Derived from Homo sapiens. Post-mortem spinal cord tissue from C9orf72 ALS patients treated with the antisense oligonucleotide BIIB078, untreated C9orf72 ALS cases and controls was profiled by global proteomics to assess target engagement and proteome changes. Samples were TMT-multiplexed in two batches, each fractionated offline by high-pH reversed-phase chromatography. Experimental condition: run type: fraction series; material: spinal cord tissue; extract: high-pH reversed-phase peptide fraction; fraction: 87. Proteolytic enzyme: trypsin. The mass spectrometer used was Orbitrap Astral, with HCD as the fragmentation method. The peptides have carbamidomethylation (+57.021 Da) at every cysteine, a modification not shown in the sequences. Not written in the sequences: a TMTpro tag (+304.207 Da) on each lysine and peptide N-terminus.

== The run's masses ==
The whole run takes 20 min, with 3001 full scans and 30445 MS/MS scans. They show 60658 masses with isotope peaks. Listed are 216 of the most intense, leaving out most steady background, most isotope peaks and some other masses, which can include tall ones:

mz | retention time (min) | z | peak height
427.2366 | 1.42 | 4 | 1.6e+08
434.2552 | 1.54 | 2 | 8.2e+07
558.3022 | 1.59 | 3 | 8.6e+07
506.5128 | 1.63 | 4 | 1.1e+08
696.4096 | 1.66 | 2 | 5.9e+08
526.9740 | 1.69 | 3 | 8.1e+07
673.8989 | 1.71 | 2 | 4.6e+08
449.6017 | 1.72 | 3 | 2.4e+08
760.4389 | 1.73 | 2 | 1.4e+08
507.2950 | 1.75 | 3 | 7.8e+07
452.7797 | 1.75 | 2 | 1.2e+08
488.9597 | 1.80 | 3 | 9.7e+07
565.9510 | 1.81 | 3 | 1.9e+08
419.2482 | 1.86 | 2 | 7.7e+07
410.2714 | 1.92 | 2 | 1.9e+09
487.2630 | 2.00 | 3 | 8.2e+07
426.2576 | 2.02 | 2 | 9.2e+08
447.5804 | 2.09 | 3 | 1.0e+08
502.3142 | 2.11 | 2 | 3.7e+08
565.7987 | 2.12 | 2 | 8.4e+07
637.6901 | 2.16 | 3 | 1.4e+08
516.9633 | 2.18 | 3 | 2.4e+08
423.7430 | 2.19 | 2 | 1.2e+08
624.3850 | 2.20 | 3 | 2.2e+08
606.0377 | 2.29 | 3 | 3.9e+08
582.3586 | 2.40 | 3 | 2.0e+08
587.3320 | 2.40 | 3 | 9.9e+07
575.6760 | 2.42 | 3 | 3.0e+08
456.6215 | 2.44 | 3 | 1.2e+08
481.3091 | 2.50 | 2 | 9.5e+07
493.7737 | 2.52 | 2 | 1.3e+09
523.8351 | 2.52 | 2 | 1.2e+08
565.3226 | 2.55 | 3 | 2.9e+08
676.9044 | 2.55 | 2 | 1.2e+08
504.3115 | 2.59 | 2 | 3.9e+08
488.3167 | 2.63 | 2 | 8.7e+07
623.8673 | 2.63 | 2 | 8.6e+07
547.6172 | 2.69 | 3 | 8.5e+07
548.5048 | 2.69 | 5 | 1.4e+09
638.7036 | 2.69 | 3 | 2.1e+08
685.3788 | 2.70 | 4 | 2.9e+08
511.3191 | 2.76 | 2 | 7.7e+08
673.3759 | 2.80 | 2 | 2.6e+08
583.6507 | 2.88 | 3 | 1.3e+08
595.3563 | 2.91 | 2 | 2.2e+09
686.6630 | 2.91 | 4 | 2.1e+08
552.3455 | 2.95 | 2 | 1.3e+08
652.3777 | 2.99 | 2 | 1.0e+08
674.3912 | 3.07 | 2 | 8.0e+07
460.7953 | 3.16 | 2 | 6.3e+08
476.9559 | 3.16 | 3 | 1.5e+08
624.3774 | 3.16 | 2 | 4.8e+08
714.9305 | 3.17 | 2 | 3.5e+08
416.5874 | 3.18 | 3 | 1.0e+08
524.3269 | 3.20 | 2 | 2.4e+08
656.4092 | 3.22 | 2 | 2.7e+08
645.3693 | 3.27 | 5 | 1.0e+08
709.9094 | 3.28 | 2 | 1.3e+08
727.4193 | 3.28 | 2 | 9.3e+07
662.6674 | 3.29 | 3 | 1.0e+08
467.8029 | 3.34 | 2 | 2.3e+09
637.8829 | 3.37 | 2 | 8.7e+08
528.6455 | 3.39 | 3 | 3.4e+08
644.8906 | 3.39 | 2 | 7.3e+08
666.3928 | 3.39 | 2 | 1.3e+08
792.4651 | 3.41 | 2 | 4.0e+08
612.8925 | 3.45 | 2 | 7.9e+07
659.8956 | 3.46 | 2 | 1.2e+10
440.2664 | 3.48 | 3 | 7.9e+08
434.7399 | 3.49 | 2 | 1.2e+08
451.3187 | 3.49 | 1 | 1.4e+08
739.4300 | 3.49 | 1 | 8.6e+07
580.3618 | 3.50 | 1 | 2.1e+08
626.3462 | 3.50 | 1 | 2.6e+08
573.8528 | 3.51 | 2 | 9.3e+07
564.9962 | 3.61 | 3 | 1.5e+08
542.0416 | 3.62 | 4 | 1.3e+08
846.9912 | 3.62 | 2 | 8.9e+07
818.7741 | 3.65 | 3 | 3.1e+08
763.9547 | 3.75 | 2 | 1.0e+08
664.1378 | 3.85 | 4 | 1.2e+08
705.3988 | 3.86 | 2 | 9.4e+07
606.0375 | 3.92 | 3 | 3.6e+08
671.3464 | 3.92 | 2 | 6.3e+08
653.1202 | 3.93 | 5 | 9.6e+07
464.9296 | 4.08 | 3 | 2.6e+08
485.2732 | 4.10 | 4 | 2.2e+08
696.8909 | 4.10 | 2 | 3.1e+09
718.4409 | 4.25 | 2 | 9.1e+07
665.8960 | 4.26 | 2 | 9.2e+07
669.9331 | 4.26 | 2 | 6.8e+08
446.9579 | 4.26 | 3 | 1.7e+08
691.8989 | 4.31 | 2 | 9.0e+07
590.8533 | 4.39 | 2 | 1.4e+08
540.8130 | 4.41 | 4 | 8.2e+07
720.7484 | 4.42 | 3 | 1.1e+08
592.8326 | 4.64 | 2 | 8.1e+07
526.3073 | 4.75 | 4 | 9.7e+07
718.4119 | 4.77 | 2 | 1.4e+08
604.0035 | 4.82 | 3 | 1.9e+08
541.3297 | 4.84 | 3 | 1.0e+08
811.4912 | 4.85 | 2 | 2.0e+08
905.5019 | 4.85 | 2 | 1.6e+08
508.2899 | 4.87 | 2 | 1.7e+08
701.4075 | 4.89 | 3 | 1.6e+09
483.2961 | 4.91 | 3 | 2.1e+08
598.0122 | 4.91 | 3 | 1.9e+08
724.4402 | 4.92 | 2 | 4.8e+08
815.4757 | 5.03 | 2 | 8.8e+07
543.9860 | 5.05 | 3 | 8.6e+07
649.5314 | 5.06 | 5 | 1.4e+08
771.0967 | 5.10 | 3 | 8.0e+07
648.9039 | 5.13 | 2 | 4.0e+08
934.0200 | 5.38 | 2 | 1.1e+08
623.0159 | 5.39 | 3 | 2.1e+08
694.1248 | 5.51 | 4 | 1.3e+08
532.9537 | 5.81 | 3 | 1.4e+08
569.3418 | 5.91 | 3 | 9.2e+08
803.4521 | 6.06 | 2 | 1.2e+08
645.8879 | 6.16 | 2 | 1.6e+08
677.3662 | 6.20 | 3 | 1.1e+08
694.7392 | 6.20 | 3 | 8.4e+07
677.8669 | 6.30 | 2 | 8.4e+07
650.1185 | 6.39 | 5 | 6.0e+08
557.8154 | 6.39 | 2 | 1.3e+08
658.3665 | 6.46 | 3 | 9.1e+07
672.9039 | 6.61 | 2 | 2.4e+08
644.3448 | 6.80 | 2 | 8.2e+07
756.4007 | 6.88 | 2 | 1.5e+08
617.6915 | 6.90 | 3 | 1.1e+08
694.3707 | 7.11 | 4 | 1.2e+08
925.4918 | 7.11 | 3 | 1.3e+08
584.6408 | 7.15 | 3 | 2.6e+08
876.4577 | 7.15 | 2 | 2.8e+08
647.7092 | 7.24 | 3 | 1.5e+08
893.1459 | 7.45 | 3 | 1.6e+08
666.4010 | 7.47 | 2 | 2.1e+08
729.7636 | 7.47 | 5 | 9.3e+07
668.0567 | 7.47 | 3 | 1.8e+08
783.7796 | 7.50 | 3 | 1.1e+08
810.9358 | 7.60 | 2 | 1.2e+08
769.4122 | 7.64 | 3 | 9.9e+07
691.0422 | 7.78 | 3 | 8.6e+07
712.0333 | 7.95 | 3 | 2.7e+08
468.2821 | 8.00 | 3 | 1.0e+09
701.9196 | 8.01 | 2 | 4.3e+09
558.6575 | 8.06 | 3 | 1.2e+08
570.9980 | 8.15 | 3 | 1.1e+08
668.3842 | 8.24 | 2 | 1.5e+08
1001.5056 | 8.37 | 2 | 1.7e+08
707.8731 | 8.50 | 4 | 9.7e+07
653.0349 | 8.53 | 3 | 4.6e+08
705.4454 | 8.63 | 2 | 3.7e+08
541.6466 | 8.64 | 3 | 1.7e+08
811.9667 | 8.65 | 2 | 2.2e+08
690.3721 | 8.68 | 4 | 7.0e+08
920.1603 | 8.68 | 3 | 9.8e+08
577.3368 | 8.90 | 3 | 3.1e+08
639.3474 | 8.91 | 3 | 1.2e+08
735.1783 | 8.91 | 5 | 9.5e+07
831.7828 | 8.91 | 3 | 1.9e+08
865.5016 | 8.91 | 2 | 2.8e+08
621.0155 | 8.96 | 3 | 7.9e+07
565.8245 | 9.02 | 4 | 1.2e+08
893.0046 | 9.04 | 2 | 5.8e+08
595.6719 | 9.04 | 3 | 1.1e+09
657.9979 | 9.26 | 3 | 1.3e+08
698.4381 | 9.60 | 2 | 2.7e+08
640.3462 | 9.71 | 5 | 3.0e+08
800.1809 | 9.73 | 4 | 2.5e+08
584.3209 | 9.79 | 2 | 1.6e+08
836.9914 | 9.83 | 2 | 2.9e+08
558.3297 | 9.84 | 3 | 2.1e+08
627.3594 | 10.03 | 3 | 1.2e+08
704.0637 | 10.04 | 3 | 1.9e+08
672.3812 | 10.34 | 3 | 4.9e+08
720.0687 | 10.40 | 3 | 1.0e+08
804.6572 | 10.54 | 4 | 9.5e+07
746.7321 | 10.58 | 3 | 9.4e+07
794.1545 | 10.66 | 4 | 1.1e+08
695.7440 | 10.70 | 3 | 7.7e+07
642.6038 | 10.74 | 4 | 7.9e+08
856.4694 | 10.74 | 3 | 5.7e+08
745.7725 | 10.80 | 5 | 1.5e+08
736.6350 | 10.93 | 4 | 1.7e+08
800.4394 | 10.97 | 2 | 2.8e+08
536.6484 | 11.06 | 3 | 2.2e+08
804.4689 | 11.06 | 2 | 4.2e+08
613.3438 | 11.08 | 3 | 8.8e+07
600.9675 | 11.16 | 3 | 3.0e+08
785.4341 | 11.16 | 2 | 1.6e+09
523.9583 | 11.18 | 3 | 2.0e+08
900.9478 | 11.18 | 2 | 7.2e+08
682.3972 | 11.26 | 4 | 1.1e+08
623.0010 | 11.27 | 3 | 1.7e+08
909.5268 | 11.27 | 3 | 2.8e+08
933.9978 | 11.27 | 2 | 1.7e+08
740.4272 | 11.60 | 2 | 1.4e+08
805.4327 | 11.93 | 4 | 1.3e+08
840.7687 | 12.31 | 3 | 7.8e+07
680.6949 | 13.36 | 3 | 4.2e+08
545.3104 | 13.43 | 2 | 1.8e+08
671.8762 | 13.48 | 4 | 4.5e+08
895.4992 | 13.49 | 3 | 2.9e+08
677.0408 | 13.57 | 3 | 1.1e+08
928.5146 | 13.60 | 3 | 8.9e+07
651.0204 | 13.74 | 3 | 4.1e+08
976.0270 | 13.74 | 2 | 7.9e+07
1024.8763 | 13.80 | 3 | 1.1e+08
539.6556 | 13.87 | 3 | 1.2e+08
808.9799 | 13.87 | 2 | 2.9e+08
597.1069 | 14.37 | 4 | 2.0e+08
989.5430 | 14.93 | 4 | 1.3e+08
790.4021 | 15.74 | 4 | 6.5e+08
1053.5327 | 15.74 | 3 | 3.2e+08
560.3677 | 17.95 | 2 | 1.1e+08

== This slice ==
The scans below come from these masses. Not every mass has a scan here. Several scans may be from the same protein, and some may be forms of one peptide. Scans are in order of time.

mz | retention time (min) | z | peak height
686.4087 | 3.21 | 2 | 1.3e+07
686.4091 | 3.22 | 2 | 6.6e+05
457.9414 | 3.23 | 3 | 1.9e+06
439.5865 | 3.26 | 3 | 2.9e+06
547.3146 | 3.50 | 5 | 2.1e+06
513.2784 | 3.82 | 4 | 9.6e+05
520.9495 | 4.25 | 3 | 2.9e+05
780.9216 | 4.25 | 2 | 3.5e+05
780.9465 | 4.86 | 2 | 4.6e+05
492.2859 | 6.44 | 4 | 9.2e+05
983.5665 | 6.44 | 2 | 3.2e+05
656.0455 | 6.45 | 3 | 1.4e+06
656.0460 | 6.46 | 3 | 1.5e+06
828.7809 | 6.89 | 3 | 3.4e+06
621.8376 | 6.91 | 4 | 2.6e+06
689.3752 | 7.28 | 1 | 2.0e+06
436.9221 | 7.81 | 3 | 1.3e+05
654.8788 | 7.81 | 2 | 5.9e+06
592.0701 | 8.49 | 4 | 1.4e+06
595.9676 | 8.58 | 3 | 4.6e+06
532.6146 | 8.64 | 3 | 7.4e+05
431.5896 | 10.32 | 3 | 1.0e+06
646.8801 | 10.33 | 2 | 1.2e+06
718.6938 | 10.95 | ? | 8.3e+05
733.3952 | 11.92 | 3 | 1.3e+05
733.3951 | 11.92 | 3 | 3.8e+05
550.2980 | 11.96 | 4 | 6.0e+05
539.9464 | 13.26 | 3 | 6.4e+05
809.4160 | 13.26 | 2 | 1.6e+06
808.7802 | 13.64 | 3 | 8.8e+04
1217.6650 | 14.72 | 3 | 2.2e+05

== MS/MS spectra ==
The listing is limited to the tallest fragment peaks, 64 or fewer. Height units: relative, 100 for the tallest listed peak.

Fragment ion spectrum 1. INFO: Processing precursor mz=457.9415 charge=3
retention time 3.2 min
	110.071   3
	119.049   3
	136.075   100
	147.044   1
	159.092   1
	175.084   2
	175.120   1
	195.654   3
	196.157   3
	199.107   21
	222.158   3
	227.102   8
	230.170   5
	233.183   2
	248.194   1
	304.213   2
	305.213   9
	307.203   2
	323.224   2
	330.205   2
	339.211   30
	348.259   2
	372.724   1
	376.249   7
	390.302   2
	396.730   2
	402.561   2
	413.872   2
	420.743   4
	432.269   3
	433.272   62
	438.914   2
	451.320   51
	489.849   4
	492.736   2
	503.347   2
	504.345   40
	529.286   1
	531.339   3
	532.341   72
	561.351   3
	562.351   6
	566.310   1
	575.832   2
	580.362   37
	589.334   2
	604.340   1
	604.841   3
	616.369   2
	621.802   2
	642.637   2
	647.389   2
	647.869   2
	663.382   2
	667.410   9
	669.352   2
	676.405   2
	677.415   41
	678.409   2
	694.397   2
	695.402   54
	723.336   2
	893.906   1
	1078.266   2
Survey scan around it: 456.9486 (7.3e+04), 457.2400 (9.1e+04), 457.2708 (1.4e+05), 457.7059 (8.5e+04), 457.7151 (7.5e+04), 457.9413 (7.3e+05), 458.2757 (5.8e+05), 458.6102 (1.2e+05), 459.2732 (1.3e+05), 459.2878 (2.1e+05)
Peak labels: 451.320 = y1 | 580.362 = y2 | 677.415 = y3 | 339.211 = y3 2+ | 420.743 = y4 2+ | 376.249 = b1 | 433.272 = b2 | 532.341 = b3 | 695.402 = b4 | 562.351 = y2-H2O | 330.205 = y3-H2O 2+ | 348.259 = a1 | 504.345 = a3 | 667.410 = a4 | 199.107 = internal PE-CO | 227.102 = internal PE | 136.075 = Imm-Y | 305.213 = whole tag
Suggested sequence: AGVYPEK
Assignment confidence: 99%

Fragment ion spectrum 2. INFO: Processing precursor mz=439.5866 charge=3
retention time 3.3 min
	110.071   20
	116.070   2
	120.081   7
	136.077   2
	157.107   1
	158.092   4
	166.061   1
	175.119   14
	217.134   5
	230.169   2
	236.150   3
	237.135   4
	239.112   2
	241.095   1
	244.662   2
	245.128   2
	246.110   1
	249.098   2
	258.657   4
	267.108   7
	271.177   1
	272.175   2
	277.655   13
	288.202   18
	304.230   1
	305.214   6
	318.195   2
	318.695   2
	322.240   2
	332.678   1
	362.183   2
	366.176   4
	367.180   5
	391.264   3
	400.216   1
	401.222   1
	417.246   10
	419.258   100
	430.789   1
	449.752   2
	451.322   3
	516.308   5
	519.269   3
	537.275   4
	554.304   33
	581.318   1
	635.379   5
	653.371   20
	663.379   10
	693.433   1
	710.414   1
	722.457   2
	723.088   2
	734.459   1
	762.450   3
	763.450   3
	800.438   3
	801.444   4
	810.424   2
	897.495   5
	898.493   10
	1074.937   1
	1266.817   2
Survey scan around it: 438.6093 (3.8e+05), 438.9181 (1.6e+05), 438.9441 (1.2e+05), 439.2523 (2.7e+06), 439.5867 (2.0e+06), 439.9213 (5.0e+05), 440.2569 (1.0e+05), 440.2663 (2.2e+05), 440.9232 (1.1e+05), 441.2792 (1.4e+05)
Peak labels: 175.119 = y1 | 288.202 = y2 | 417.246 = y3 | 258.657 = y4 2+ | 401.222 = y7 2+ | 898.493 = y8 | 449.752 = y8 2+ | 419.258 = b1 | 516.308 = b2 | 801.444 = b5 | 157.107 = y1-H2O | 158.092 = y1-NH3 | 271.177 = y2-NH3 | 400.216 = y3-NH3 | 391.264 = a1 | 305.214 = whole tag
Suggested sequence: NPADVVEIR
Assignment confidence: 85%

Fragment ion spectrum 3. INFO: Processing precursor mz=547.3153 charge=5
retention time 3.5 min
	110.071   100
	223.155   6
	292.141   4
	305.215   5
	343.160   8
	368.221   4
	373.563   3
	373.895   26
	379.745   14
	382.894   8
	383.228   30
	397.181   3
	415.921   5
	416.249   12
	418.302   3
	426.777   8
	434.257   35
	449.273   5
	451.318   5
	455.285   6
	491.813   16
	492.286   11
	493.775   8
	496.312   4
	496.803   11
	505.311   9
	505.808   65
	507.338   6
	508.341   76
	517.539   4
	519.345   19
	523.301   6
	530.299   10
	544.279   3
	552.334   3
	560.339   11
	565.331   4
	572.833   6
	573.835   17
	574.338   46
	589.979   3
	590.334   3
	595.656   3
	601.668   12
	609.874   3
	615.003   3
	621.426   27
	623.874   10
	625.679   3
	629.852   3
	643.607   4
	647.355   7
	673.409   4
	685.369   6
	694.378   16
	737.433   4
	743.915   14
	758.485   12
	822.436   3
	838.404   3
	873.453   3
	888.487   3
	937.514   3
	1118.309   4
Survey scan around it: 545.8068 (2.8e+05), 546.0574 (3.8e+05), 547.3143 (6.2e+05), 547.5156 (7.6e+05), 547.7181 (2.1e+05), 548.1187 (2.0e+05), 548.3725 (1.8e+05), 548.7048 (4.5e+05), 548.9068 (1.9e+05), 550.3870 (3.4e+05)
Peak labels: 451.318 = y1 | 508.341 = y2 | 621.426 = y3 | 758.485 = y4 | 379.745 = y4 2+ | 523.301 = y7 2+ | 572.833 = y8 2+ | 629.852 = y9 2+ | 694.378 = y10 2+ | 743.915 = y11 2+ | 426.777 = b2 2+ | 455.285 = b3 2+ | 505.808 = b4 2+ | 574.338 = b5 2+ | 383.228 = b5 3+ | 623.874 = b6 2+ | 416.249 = b6 3+ | 673.409 = b7 2+ | 449.273 = b7 3+ | 492.286 = b8 3+ | 530.299 = b9 3+ | 601.668 = b11 3+ | 937.514 = b12 2+ | 685.369 = y10-H2O 2+ | 496.803 = b4-H2O 2+ | 565.331 = b5-H2O 2+ | 343.160 = internal VEN | 110.071 = Imm-H | 305.215 = whole tag
Suggested sequence: KDGTHVVENVDATHIGK
Assignment confidence: 99%

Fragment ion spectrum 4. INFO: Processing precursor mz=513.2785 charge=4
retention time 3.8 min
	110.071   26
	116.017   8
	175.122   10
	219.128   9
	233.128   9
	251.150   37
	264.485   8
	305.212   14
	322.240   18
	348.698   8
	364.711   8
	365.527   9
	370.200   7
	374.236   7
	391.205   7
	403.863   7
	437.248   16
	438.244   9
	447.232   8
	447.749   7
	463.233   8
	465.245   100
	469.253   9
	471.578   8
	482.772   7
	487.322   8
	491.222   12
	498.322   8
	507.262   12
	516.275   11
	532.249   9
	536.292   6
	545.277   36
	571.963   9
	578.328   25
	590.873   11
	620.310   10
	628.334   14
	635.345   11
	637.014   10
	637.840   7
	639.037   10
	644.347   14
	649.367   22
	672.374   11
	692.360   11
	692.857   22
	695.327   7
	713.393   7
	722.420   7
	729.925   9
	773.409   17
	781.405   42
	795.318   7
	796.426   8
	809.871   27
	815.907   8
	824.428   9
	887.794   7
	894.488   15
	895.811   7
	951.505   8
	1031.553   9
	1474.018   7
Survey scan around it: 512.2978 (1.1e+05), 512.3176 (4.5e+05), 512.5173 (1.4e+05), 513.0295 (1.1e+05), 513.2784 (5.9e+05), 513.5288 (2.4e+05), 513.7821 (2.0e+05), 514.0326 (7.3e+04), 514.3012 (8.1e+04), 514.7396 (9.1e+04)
Peak labels: 175.122 = y1 | 545.277 = y4 | 644.347 = y5 | 781.405 = y6 | 391.205 = y6 2+ | 894.488 = y7 | 447.749 = y7 2+ | 1031.553 = y8 | 516.275 = y8 2+ | 465.245 = b1 | 578.328 = b2 | 649.367 = b3 | 635.345 = b8 2+ | 628.334 = y10-H2O 2+ | 692.360 = y11-H2O 2+ | 692.857 = y11-NH3 2+ | 437.248 = a1 | 251.150 = internal LH | 110.071 = Imm-H | 305.212 = whole tag
Suggested sequence: CLAQELHLHVQQNR
Assignment confidence: 99%

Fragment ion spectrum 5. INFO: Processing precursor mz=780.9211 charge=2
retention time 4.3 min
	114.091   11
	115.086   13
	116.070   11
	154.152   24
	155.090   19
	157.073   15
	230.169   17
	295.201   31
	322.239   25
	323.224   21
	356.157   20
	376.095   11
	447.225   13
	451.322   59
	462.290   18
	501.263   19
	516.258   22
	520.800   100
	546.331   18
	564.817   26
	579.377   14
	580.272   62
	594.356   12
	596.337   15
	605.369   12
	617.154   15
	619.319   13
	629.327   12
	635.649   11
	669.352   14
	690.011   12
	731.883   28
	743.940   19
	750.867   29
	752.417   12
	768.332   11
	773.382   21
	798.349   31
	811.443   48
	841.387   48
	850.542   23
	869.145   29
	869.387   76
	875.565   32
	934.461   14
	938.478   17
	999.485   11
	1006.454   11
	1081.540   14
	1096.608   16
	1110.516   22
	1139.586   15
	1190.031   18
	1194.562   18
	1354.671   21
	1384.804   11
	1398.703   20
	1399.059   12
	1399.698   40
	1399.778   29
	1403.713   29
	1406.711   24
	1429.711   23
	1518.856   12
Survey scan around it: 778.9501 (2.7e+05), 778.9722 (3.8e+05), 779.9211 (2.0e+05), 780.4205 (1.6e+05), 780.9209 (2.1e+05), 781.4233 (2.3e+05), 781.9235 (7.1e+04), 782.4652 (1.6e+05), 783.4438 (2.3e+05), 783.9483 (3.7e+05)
Peak labels: 451.322 = y1 | 579.377 = y2 | 850.542 = y5 | 1096.608 = y7 | 580.272 = b2 | 798.349 = b4 | 869.387 = b5 | 1110.516 = b7 | 841.387 = a5
Suggested sequence: CDMSALQK
Assignment confidence: 99%

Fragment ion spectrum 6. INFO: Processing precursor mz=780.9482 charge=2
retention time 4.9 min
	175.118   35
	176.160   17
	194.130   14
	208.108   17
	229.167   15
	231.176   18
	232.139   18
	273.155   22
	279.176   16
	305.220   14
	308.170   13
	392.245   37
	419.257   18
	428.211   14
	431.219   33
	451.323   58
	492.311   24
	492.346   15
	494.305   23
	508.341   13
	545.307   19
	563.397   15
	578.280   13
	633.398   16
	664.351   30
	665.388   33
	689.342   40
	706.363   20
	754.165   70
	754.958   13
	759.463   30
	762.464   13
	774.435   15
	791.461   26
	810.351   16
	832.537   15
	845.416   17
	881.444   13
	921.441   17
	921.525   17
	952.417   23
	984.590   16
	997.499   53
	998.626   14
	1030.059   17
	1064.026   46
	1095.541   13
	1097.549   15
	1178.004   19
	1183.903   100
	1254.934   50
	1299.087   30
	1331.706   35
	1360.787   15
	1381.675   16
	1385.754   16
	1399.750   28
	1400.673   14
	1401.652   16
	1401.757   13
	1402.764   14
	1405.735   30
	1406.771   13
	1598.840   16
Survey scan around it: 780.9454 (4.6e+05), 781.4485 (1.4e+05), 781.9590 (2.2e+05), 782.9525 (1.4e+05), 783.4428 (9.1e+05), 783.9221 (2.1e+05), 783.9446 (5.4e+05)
Peak labels: 451.323 = y1 | 392.245 = b1 | 706.363 = b4 | 997.499 = b7 | 419.257 = y5-H2O 2+ | 689.342 = b4-NH3 | 492.311 = a2
Suggested sequence: SQADGSFLK
Assignment confidence: 95%

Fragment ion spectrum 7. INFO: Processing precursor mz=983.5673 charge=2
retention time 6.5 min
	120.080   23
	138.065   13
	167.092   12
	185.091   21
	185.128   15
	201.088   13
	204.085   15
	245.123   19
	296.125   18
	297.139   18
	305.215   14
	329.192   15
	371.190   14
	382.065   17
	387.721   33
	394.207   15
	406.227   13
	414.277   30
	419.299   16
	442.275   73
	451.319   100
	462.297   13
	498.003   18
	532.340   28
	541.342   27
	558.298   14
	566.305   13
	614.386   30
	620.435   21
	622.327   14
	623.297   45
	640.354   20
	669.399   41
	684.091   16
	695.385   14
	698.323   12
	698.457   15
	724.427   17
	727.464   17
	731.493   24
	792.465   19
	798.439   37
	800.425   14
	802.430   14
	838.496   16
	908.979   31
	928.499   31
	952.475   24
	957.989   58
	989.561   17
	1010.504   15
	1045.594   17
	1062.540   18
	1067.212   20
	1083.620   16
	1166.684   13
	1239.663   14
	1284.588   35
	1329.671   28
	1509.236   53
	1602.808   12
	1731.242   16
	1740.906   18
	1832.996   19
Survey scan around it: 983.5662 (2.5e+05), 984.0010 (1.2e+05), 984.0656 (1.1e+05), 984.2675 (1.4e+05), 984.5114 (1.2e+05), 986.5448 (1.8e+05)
Peak labels: 451.319 = y1 | 614.386 = y2 | 727.464 = y3 | 442.275 = b1 | 541.342 = b2 | 669.399 = b3 | 798.439 = b4 | 1239.663 = b8 | 838.496 = y4-NH3 | 640.354 = y8-H2O 2+ | 414.277 = a1 | 371.190 = internal QEL | 305.215 = whole tag
Suggested sequence: HVQELAEQLYK
Assignment confidence: 99%

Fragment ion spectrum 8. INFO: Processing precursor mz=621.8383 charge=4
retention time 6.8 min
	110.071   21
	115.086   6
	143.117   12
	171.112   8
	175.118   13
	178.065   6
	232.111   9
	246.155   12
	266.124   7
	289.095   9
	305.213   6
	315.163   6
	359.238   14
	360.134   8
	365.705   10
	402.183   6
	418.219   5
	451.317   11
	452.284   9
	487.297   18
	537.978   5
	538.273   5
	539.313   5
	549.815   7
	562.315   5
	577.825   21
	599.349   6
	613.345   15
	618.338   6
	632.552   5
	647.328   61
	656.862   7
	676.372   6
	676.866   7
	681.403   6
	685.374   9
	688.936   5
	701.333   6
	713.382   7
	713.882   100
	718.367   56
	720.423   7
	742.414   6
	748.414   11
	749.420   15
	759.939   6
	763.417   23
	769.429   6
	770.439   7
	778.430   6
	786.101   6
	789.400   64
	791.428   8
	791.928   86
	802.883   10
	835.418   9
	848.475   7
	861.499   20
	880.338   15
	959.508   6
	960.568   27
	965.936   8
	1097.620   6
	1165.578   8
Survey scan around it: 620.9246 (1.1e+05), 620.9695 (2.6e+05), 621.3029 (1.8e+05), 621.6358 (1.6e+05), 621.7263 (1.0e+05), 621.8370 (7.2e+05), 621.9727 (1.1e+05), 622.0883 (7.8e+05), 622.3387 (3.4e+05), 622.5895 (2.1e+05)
Peak labels: 175.118 = y1 | 246.155 = y2 | 359.238 = y3 | 487.297 = y4 | 647.328 = y5 | 718.367 = y6 | 789.400 = y7 | 959.508 = y9 | 562.315 = b3 | 748.414 = b5 | 861.499 = b6 | 960.568 = b7 | 1097.620 = b8 | 577.825 = b9 2+ | 613.345 = b10 2+ | 656.862 = b11 2+ | 685.374 = b12 2+ | 713.882 = b13 2+ | 763.417 = b14 2+ | 791.928 = b15 2+ | 848.475 = b16 2+ | 701.333 = y6-NH3 | 676.372 = b12-H2O 2+ | 720.423 = a5 | 143.117 = internal GL-CO | 171.112 = internal GL | 266.124 = internal HGA | 289.095 = internal CQ | 360.134 = internal ACQ | 402.183 = internal CQI | 110.071 = Imm-H | 305.213 = whole tag
Suggested sequence: AGESVLVHGASGGVGLAACQIAR
Assignment confidence: 99%

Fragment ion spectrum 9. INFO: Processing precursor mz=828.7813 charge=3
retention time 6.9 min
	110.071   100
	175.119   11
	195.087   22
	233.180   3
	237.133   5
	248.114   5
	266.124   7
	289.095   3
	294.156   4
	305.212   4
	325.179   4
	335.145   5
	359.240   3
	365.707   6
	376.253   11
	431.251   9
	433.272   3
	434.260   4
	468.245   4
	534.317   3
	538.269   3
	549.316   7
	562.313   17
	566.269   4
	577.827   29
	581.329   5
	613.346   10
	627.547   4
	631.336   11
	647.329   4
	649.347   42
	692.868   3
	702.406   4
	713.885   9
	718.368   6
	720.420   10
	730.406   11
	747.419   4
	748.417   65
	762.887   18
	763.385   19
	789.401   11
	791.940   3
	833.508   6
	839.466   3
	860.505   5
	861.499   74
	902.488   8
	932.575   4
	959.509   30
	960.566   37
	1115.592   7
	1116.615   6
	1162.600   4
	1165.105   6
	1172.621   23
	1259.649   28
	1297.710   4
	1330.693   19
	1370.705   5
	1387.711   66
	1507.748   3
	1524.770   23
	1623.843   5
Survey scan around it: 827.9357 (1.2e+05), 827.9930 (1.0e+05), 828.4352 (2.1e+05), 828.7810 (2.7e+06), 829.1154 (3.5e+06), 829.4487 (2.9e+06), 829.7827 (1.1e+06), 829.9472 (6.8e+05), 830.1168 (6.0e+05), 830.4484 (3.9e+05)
Same neutral mass as scan 8, in a different charge state and at about the same time. Recurring here: that scan's b10 2+, b13 2+, y1, y3, y5, y6, y7 and y9.
Peak labels: 175.119 = y1 | 359.240 = y3 | 647.329 = y5 | 718.368 = y6 | 789.401 = y7 | 902.488 = y8 | 959.509 = y9 | 1115.592 = y11 | 1172.621 = y12 | 1259.649 = y13 | 1330.693 = y14 | 1387.711 = y15 | 1524.770 = y16 | 762.887 = y16 2+ | 1623.843 = y17 | 376.253 = b1 | 433.272 = b2 | 562.313 = b3 | 649.347 = b4 | 748.417 = b5 | 861.499 = b6 | 960.566 = b7 | 549.316 = b8 2+ | 577.827 = b9 2+ | 613.346 = b10 2+ | 713.885 = b13 2+ | 1507.748 = y16-NH3 | 631.336 = b4-H2O | 730.406 = b5-H2O | 839.466 = b16-H2O 2+ | 534.317 = a3 | 720.420 = a5 | 833.508 = a6 | 932.575 = a7 | 195.087 = internal HG | 237.133 = internal VH | 266.124 = internal HGA | 289.095 = internal CQ | 294.156 = internal VHG | 110.071 = Imm-H | 305.212 = whole tag | 763.385 = y16 2+ 13C
Suggested sequence: AGESVLVHGASGGVGLAACQIAR
Assignment confidence: 99%

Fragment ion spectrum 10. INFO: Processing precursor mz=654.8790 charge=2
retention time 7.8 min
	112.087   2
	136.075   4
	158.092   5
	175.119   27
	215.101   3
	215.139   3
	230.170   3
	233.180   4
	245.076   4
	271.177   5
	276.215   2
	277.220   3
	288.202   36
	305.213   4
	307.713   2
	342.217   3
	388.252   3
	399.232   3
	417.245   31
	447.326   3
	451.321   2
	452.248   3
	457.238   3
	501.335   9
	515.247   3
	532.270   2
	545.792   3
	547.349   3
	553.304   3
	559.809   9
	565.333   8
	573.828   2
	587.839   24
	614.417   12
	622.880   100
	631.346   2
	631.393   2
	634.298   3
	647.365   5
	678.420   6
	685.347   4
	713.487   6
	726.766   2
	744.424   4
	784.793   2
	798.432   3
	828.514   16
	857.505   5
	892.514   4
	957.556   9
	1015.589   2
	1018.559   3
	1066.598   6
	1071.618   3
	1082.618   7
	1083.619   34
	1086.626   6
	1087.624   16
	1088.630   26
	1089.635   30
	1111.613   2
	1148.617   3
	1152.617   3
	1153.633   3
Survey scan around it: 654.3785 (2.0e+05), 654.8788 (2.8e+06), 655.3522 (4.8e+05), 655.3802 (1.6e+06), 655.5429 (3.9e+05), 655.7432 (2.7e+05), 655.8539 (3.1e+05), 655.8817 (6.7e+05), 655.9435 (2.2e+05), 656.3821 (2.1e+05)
Peak labels: 175.119 = y1 | 288.202 = y2 | 417.245 = y3 | 532.270 = y4 | 631.346 = y5 | 744.424 = y6 | 857.505 = y7 | 452.248 = b1 | 565.333 = b2 | 678.420 = b3 | 892.514 = b5 | 158.092 = y1-NH3 | 271.177 = y2-NH3 | 399.232 = y3-H2O | 515.247 = y4-NH3 | 501.335 = b2-CH4SO | 614.417 = b3-CH4SO | 713.487 = b4-CH4SO | 828.514 = b5-CH4SO | 957.556 = b6-CH4SO | 622.880 = precursor-CH4SO 2+ | 112.087 = Imm-R-NH3 | 305.213 = whole tag
Suggested sequence: M(ox)LLVDELR
Assignment confidence: 99%

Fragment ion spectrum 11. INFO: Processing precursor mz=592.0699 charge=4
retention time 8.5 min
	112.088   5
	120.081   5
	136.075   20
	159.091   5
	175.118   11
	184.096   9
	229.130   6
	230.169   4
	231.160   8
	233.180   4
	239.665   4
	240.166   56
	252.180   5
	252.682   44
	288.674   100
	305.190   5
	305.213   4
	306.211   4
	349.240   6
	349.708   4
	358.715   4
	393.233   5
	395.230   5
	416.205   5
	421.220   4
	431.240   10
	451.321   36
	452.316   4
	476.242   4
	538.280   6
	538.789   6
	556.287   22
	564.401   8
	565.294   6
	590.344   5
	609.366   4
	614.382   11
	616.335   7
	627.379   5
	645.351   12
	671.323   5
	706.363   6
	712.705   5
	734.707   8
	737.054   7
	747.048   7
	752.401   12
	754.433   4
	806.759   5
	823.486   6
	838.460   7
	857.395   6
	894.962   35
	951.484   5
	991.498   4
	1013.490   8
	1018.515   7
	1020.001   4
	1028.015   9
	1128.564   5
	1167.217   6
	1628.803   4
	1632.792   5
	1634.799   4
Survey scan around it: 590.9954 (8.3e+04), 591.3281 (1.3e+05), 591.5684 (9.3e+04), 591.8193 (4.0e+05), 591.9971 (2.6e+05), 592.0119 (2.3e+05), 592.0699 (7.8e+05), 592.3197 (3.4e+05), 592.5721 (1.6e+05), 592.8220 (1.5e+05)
Peak labels: 175.118 = y1 | 556.287 = y4 | 857.395 = y6 | 645.351 = y7 2+ | 752.401 = y9 2+ | 894.962 = y12 2+ | 231.160 = b1 2+ | 288.674 = b2 2+ | 431.240 = b5 2+ | 538.280 = b7 2+ | 754.433 = b8 2+ | 229.130 = y2-NH3 | 616.335 = b3-NH3 | 112.088 = Imm-R-NH3 | 120.081 = Imm-F | 136.075 = Imm-Y | 159.091 = Imm-W | 305.213 = whole tag
Suggested sequence: RN(deam)GIDVDKWDYFAR picked at isotope +1
Assignment confidence: 90%

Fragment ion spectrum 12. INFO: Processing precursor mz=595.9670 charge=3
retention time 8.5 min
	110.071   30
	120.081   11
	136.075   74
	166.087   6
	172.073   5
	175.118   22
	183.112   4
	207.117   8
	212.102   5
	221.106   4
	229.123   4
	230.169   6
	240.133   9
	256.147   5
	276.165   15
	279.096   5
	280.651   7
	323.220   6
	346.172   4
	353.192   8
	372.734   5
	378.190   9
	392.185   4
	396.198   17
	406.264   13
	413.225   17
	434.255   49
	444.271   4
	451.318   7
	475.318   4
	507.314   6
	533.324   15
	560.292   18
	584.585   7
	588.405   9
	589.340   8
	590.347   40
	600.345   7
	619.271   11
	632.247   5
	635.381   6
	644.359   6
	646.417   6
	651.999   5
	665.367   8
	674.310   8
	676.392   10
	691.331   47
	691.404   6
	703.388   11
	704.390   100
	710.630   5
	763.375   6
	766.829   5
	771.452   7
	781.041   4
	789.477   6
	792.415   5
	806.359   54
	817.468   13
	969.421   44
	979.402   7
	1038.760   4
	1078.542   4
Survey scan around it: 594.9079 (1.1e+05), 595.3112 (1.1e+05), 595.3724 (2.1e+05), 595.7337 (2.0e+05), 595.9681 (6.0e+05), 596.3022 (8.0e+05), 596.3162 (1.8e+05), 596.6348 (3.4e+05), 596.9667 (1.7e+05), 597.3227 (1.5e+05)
Peak labels: 175.118 = y1 | 276.165 = y2 | 413.225 = y3 | 207.117 = y3 2+ | 560.292 = y4 | 280.651 = y4 2+ | 691.331 = y5 | 346.172 = y5 2+ | 806.359 = y6 | 969.421 = y7 | 434.255 = b1 | 533.324 = b2 | 590.347 = b3 | 704.390 = b4 | 817.468 = b5 | 396.198 = y3-NH3 | 674.310 = y5-NH3 | 1078.542 = b7-NH3 | 406.264 = a1 | 676.392 = a4 | 789.477 = a5 | 279.096 = internal YD | 110.071 = Imm-H | 120.081 = Imm-F | 136.075 = Imm-Y
Suggested sequence: EVGNLYDMFHTR
Assignment confidence: 99%

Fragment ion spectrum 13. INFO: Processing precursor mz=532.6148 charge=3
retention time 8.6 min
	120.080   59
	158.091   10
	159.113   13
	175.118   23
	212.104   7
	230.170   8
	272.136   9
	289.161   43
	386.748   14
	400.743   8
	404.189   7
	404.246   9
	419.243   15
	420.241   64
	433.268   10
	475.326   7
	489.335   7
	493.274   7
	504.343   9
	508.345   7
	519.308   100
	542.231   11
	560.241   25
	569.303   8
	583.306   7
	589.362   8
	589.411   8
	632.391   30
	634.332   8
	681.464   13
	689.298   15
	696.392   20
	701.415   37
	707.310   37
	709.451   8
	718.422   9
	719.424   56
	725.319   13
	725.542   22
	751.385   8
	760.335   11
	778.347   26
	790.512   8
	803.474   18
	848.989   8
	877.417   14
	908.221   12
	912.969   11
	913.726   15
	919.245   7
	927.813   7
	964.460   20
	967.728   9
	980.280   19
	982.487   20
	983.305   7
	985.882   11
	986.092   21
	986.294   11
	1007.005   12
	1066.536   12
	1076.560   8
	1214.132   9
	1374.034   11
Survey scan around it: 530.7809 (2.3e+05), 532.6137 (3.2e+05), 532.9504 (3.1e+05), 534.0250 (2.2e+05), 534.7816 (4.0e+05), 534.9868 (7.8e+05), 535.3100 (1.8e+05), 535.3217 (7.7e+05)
Peak labels: 175.118 = y1 | 289.161 = y2 | 404.189 = y3 | 560.241 = y5 | 707.310 = y6 | 778.347 = y7 | 877.417 = y8 | 420.241 = b1 | 519.308 = b2 | 632.391 = b3 | 719.424 = b4 | 158.091 = y1-NH3 | 272.136 = y2-NH3 | 542.231 = y5-H2O | 689.298 = y6-H2O | 760.335 = y7-H2O | 701.415 = b4-H2O | 120.080 = Imm-F
Suggested sequence: DVLSVAFS(-h2o)SDNR
Assignment confidence: 40%
Other contenders: DVLSVAFSS(-h2o)DNR (40%); DVLSVAFSSD(-h2o)NR (5%)
Localization is not certain.

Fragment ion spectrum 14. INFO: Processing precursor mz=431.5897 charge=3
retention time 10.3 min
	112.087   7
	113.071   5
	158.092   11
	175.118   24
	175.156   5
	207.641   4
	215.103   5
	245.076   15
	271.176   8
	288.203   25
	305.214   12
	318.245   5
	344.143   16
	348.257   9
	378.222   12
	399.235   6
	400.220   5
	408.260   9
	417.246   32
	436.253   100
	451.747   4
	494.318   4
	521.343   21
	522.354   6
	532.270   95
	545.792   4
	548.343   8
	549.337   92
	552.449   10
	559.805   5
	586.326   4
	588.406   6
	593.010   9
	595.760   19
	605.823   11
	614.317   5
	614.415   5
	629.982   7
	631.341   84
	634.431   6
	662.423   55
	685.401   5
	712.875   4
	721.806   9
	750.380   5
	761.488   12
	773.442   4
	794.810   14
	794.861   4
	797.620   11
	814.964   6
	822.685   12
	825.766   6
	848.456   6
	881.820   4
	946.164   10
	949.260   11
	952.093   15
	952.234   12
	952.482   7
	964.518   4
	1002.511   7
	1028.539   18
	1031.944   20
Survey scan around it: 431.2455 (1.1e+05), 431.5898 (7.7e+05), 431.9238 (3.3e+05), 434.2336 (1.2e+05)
Compared with scan 10, this peptide measures about 16.00 Da lighter. The peaks in common include that scan's y1, y2, y3, y4 and y5. Shifted by that mass: scan 10's b1 to 436.253, b2 to 549.337, b3 to 662.423.
Peak labels: 175.118 = y1 | 288.203 = y2 | 417.246 = y3 | 532.270 = y4 | 631.341 = y5 | 436.253 = b1 | 549.337 = b2 | 662.423 = b3 | 761.488 = b4 | 158.092 = y1-NH3 | 271.176 = y2-NH3 | 399.235 = y3-H2O | 400.220 = y3-NH3 | 614.317 = y5-NH3 | 408.260 = a1 | 521.343 = a2 | 634.431 = a3 | 215.103 = internal VD | 245.076 = internal DE | 344.143 = internal VDE | 112.087 = Imm-R-NH3 | 305.214 = whole tag
Suggested sequence: MLLVDELR
Assignment confidence: 99%

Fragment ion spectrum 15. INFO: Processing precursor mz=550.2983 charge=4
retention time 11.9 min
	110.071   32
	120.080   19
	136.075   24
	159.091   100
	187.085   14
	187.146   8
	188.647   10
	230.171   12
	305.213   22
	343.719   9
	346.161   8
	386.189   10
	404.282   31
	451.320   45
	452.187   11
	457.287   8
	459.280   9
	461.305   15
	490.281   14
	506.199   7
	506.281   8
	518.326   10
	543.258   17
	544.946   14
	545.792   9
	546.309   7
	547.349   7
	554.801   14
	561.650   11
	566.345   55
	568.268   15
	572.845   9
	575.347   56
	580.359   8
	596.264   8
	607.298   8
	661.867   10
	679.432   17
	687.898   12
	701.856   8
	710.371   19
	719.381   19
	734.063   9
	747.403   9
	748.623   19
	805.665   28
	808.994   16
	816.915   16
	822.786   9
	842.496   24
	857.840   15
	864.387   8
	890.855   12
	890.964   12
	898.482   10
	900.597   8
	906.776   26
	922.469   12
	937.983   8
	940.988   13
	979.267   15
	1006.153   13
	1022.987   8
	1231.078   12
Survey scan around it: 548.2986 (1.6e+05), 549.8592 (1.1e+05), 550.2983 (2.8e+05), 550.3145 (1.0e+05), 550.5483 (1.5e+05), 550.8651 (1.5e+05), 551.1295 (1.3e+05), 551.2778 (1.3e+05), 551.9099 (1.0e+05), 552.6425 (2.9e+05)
Peak labels: 451.320 = y1 | 566.345 = y2 | 679.432 = y3 | 842.496 = y4 | 490.281 = y5 2+ | 554.801 = y6 2+ | 661.867 = y8 2+ | 719.381 = y9 2+ | 404.282 = b1 | 461.305 = b2 | 518.326 = b3 | 575.347 = b4 | 816.915 = b12 2+ | 710.371 = y9-H2O 2+ | 547.349 = a4 | 545.792 = precursor-H2O 4+ | 543.258 = internal LEHY | 110.071 = Imm-H | 136.075 = Imm-Y | 159.091 = Imm-W | 305.213 = whole tag
Suggested sequence: VGGGWDTLEHYLDK
Assignment confidence: 99%

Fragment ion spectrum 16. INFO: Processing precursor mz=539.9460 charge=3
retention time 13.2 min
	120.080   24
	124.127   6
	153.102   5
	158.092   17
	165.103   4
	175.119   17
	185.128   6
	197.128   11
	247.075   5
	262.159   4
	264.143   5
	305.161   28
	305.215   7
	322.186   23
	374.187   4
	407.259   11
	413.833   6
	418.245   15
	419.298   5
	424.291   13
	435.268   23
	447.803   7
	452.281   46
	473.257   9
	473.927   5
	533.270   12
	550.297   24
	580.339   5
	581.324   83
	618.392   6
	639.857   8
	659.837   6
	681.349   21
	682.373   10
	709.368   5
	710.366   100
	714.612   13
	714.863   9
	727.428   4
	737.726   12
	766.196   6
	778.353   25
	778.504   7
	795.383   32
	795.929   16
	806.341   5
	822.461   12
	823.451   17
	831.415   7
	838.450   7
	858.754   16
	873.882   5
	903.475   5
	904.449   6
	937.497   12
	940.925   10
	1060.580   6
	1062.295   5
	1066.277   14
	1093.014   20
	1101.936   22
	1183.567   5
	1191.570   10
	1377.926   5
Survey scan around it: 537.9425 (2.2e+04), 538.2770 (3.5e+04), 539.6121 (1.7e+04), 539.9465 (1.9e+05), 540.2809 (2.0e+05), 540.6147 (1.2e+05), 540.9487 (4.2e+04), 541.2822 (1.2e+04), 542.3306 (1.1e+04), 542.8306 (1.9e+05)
Peak labels: 175.119 = y1 | 322.186 = y2 | 435.268 = y3 | 550.297 = y4 | 681.349 = y5 | 795.383 = y6 | 452.281 = b1 | 581.324 = b2 | 710.366 = b3 | 823.451 = b4 | 937.497 = b5 | 1183.567 = b7 | 158.092 = y1-NH3 | 305.161 = y2-NH3 | 418.245 = y3-NH3 | 533.270 = y4-NH3 | 778.353 = y6-NH3 | 424.291 = a1 | 682.373 = a3 | 247.075 = internal MD | 120.080 = Imm-F | 305.215 = whole tag
Suggested sequence: FEELNMDLFR
Assignment confidence: 99%

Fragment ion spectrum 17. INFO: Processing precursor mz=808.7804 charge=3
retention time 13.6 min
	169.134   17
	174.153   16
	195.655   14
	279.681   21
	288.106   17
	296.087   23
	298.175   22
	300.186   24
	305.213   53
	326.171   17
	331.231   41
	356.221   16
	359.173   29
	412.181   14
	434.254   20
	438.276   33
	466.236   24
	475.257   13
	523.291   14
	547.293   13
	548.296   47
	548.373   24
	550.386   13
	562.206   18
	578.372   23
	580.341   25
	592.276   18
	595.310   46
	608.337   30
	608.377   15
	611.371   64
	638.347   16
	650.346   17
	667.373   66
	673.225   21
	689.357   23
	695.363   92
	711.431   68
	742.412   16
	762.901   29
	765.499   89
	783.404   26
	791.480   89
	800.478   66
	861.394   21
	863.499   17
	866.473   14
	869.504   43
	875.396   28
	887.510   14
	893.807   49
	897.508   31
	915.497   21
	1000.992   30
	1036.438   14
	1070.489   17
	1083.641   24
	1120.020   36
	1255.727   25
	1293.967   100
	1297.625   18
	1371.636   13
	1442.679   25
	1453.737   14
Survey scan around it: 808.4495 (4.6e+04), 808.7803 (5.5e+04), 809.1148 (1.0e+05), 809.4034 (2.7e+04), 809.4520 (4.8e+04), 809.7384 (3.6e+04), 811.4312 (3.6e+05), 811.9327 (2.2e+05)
Peak labels: 711.431 = y3 | 356.221 = y3 2+ | 897.508 = y4 | 800.478 = b5 | 887.510 = b6 | 869.504 = b6-H2O | 305.213 = whole tag
Suggested sequence: VGPLESPVEDSLWPYK
Assignment confidence: 85%

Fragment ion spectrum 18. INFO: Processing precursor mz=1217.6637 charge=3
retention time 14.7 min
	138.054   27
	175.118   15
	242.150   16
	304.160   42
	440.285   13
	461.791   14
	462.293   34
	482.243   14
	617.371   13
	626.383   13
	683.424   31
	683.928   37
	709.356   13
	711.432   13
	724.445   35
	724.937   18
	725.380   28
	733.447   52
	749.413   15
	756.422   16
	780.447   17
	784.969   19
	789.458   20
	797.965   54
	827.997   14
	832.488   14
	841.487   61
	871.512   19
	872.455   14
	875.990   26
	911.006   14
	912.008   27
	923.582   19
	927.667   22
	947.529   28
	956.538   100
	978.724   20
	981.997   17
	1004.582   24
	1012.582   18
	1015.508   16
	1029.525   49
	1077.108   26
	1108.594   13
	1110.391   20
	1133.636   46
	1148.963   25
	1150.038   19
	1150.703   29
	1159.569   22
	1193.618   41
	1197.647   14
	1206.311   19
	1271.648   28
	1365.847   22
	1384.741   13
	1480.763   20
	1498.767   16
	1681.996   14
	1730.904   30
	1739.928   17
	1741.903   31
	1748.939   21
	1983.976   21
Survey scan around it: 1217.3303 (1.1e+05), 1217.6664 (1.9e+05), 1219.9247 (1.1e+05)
Peak labels: 175.118 = y1 | 304.160 = y2 | 756.422 = y6 | 1029.525 = y9 | 1271.648 = y11 | 1384.741 = y12 | 1498.767 = y13 | 1739.928 = y15 | 923.582 = b3 | 462.293 = b3 2+ | 1150.703 = b5 | 626.383 = b6 2+ | 733.447 = b8 2+ | 797.965 = b9 2+ | 841.487 = b10 2+ | 1012.582 = b14 2+ | 1133.636 = b16 2+ | 1480.763 = y13-H2O | 617.371 = b6-H2O 2+ | 724.445 = b8-H2O 2+ | 724.937 = b8-NH3 2+ | 789.458 = b9-NH3 2+ | 832.488 = b10-H2O 2+ | 875.990 = b11-H2O 2+ | 912.008 = b12-NH3 2+ | 947.529 = b13-NH3 2+ | 242.150 = internal LQ
Suggested sequence: KADLNTITESSAALQNLIEGSEPILEER picked at isotope +1
Assignment confidence: 99%

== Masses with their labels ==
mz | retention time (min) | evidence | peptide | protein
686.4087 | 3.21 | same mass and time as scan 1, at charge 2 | AGVYPEK | DNM2
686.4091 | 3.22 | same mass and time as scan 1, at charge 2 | AGVYPEK | DNM2
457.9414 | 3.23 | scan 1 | AGVYPEK | DNM2
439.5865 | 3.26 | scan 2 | NPADVVEIR | FKBP10
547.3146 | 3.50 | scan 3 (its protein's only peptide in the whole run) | KDGTHVVENVDATHIGK | F13A1 (rests on one peptide)
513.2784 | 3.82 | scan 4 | CLAQELHLHVQQNR | SBF1
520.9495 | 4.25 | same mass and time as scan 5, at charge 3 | CDMSALQK | SMARCA2
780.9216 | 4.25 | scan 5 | CDMSALQK | SMARCA2
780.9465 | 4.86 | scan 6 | SQADGSFLK | UTRN
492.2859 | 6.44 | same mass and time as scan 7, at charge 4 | HVQELAEQLYK | SBF1
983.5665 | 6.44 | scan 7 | HVQELAEQLYK | SBF1
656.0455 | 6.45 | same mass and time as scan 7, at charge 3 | HVQELAEQLYK | SBF1
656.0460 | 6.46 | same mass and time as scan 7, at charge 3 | HVQELAEQLYK | SBF1
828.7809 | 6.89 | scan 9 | AGESVLVHGASGGVGLAACQIAR | CRYZ
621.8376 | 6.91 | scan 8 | AGESVLVHGASGGVGLAACQIAR | CRYZ
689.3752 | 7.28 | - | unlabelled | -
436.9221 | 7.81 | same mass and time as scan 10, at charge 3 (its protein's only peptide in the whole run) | M(ox)LLVDELR | ARF4 (rests on one peptide)
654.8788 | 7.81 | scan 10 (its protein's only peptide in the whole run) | M(ox)LLVDELR | ARF4 (rests on one peptide)
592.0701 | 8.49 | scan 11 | RN(deam)GIDVDKWDYFAR picked at isotope +1 | SAMHD1
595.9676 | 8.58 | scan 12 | EVGNLYDMFHTR | SAMHD1
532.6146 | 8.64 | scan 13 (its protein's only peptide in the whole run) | DVLSVAFS(-h2o)SDNR (site uncertain) | RACK1 (rests on one peptide)
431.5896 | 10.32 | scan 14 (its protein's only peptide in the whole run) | MLLVDELR | ARF4 (rests on one peptide)
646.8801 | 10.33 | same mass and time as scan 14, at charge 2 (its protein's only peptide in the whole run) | MLLVDELR | ARF4 (rests on one peptide)
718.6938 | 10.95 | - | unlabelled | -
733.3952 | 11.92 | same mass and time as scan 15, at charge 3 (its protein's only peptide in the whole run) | VGGGWDTLEHYLDK | GAS2L1 (rests on one peptide)
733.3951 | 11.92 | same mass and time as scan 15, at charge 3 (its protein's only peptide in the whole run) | VGGGWDTLEHYLDK | GAS2L1 (rests on one peptide)
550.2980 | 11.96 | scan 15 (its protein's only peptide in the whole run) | VGGGWDTLEHYLDK | GAS2L1 (rests on one peptide)
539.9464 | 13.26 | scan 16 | FEELNMDLFR | HSPA5
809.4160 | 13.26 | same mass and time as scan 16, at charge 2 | FEELNMDLFR | HSPA5
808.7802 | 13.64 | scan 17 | VGPLESPVEDSLWPYK | SAMHD1
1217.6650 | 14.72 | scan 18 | KADLNTITESSAALQNLIEGSEPILEER picked at isotope +1 | UTRN

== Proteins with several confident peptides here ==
- Scans 4 and 7: 2 peptides of Myotubularin-related protein 5 (SBF1, O95248). These scans cover residues 467-477 and 601-614 of its 1868 residues.
- Scans 6 and 18: 2 peptides of Utrophin (UTRN, P46939). These scans cover residues 1598-1625 and 2047-2055 of its 3433 residues.
- Scans 11, 12 and 17: 3 peptides of Deoxynucleoside triphosphate triphosphohydrolase SAMHD1 (SAMHD1, Q9Y3Z3). These scans cover residues 273-288, 305-318 and 355-366 of its 626 residues.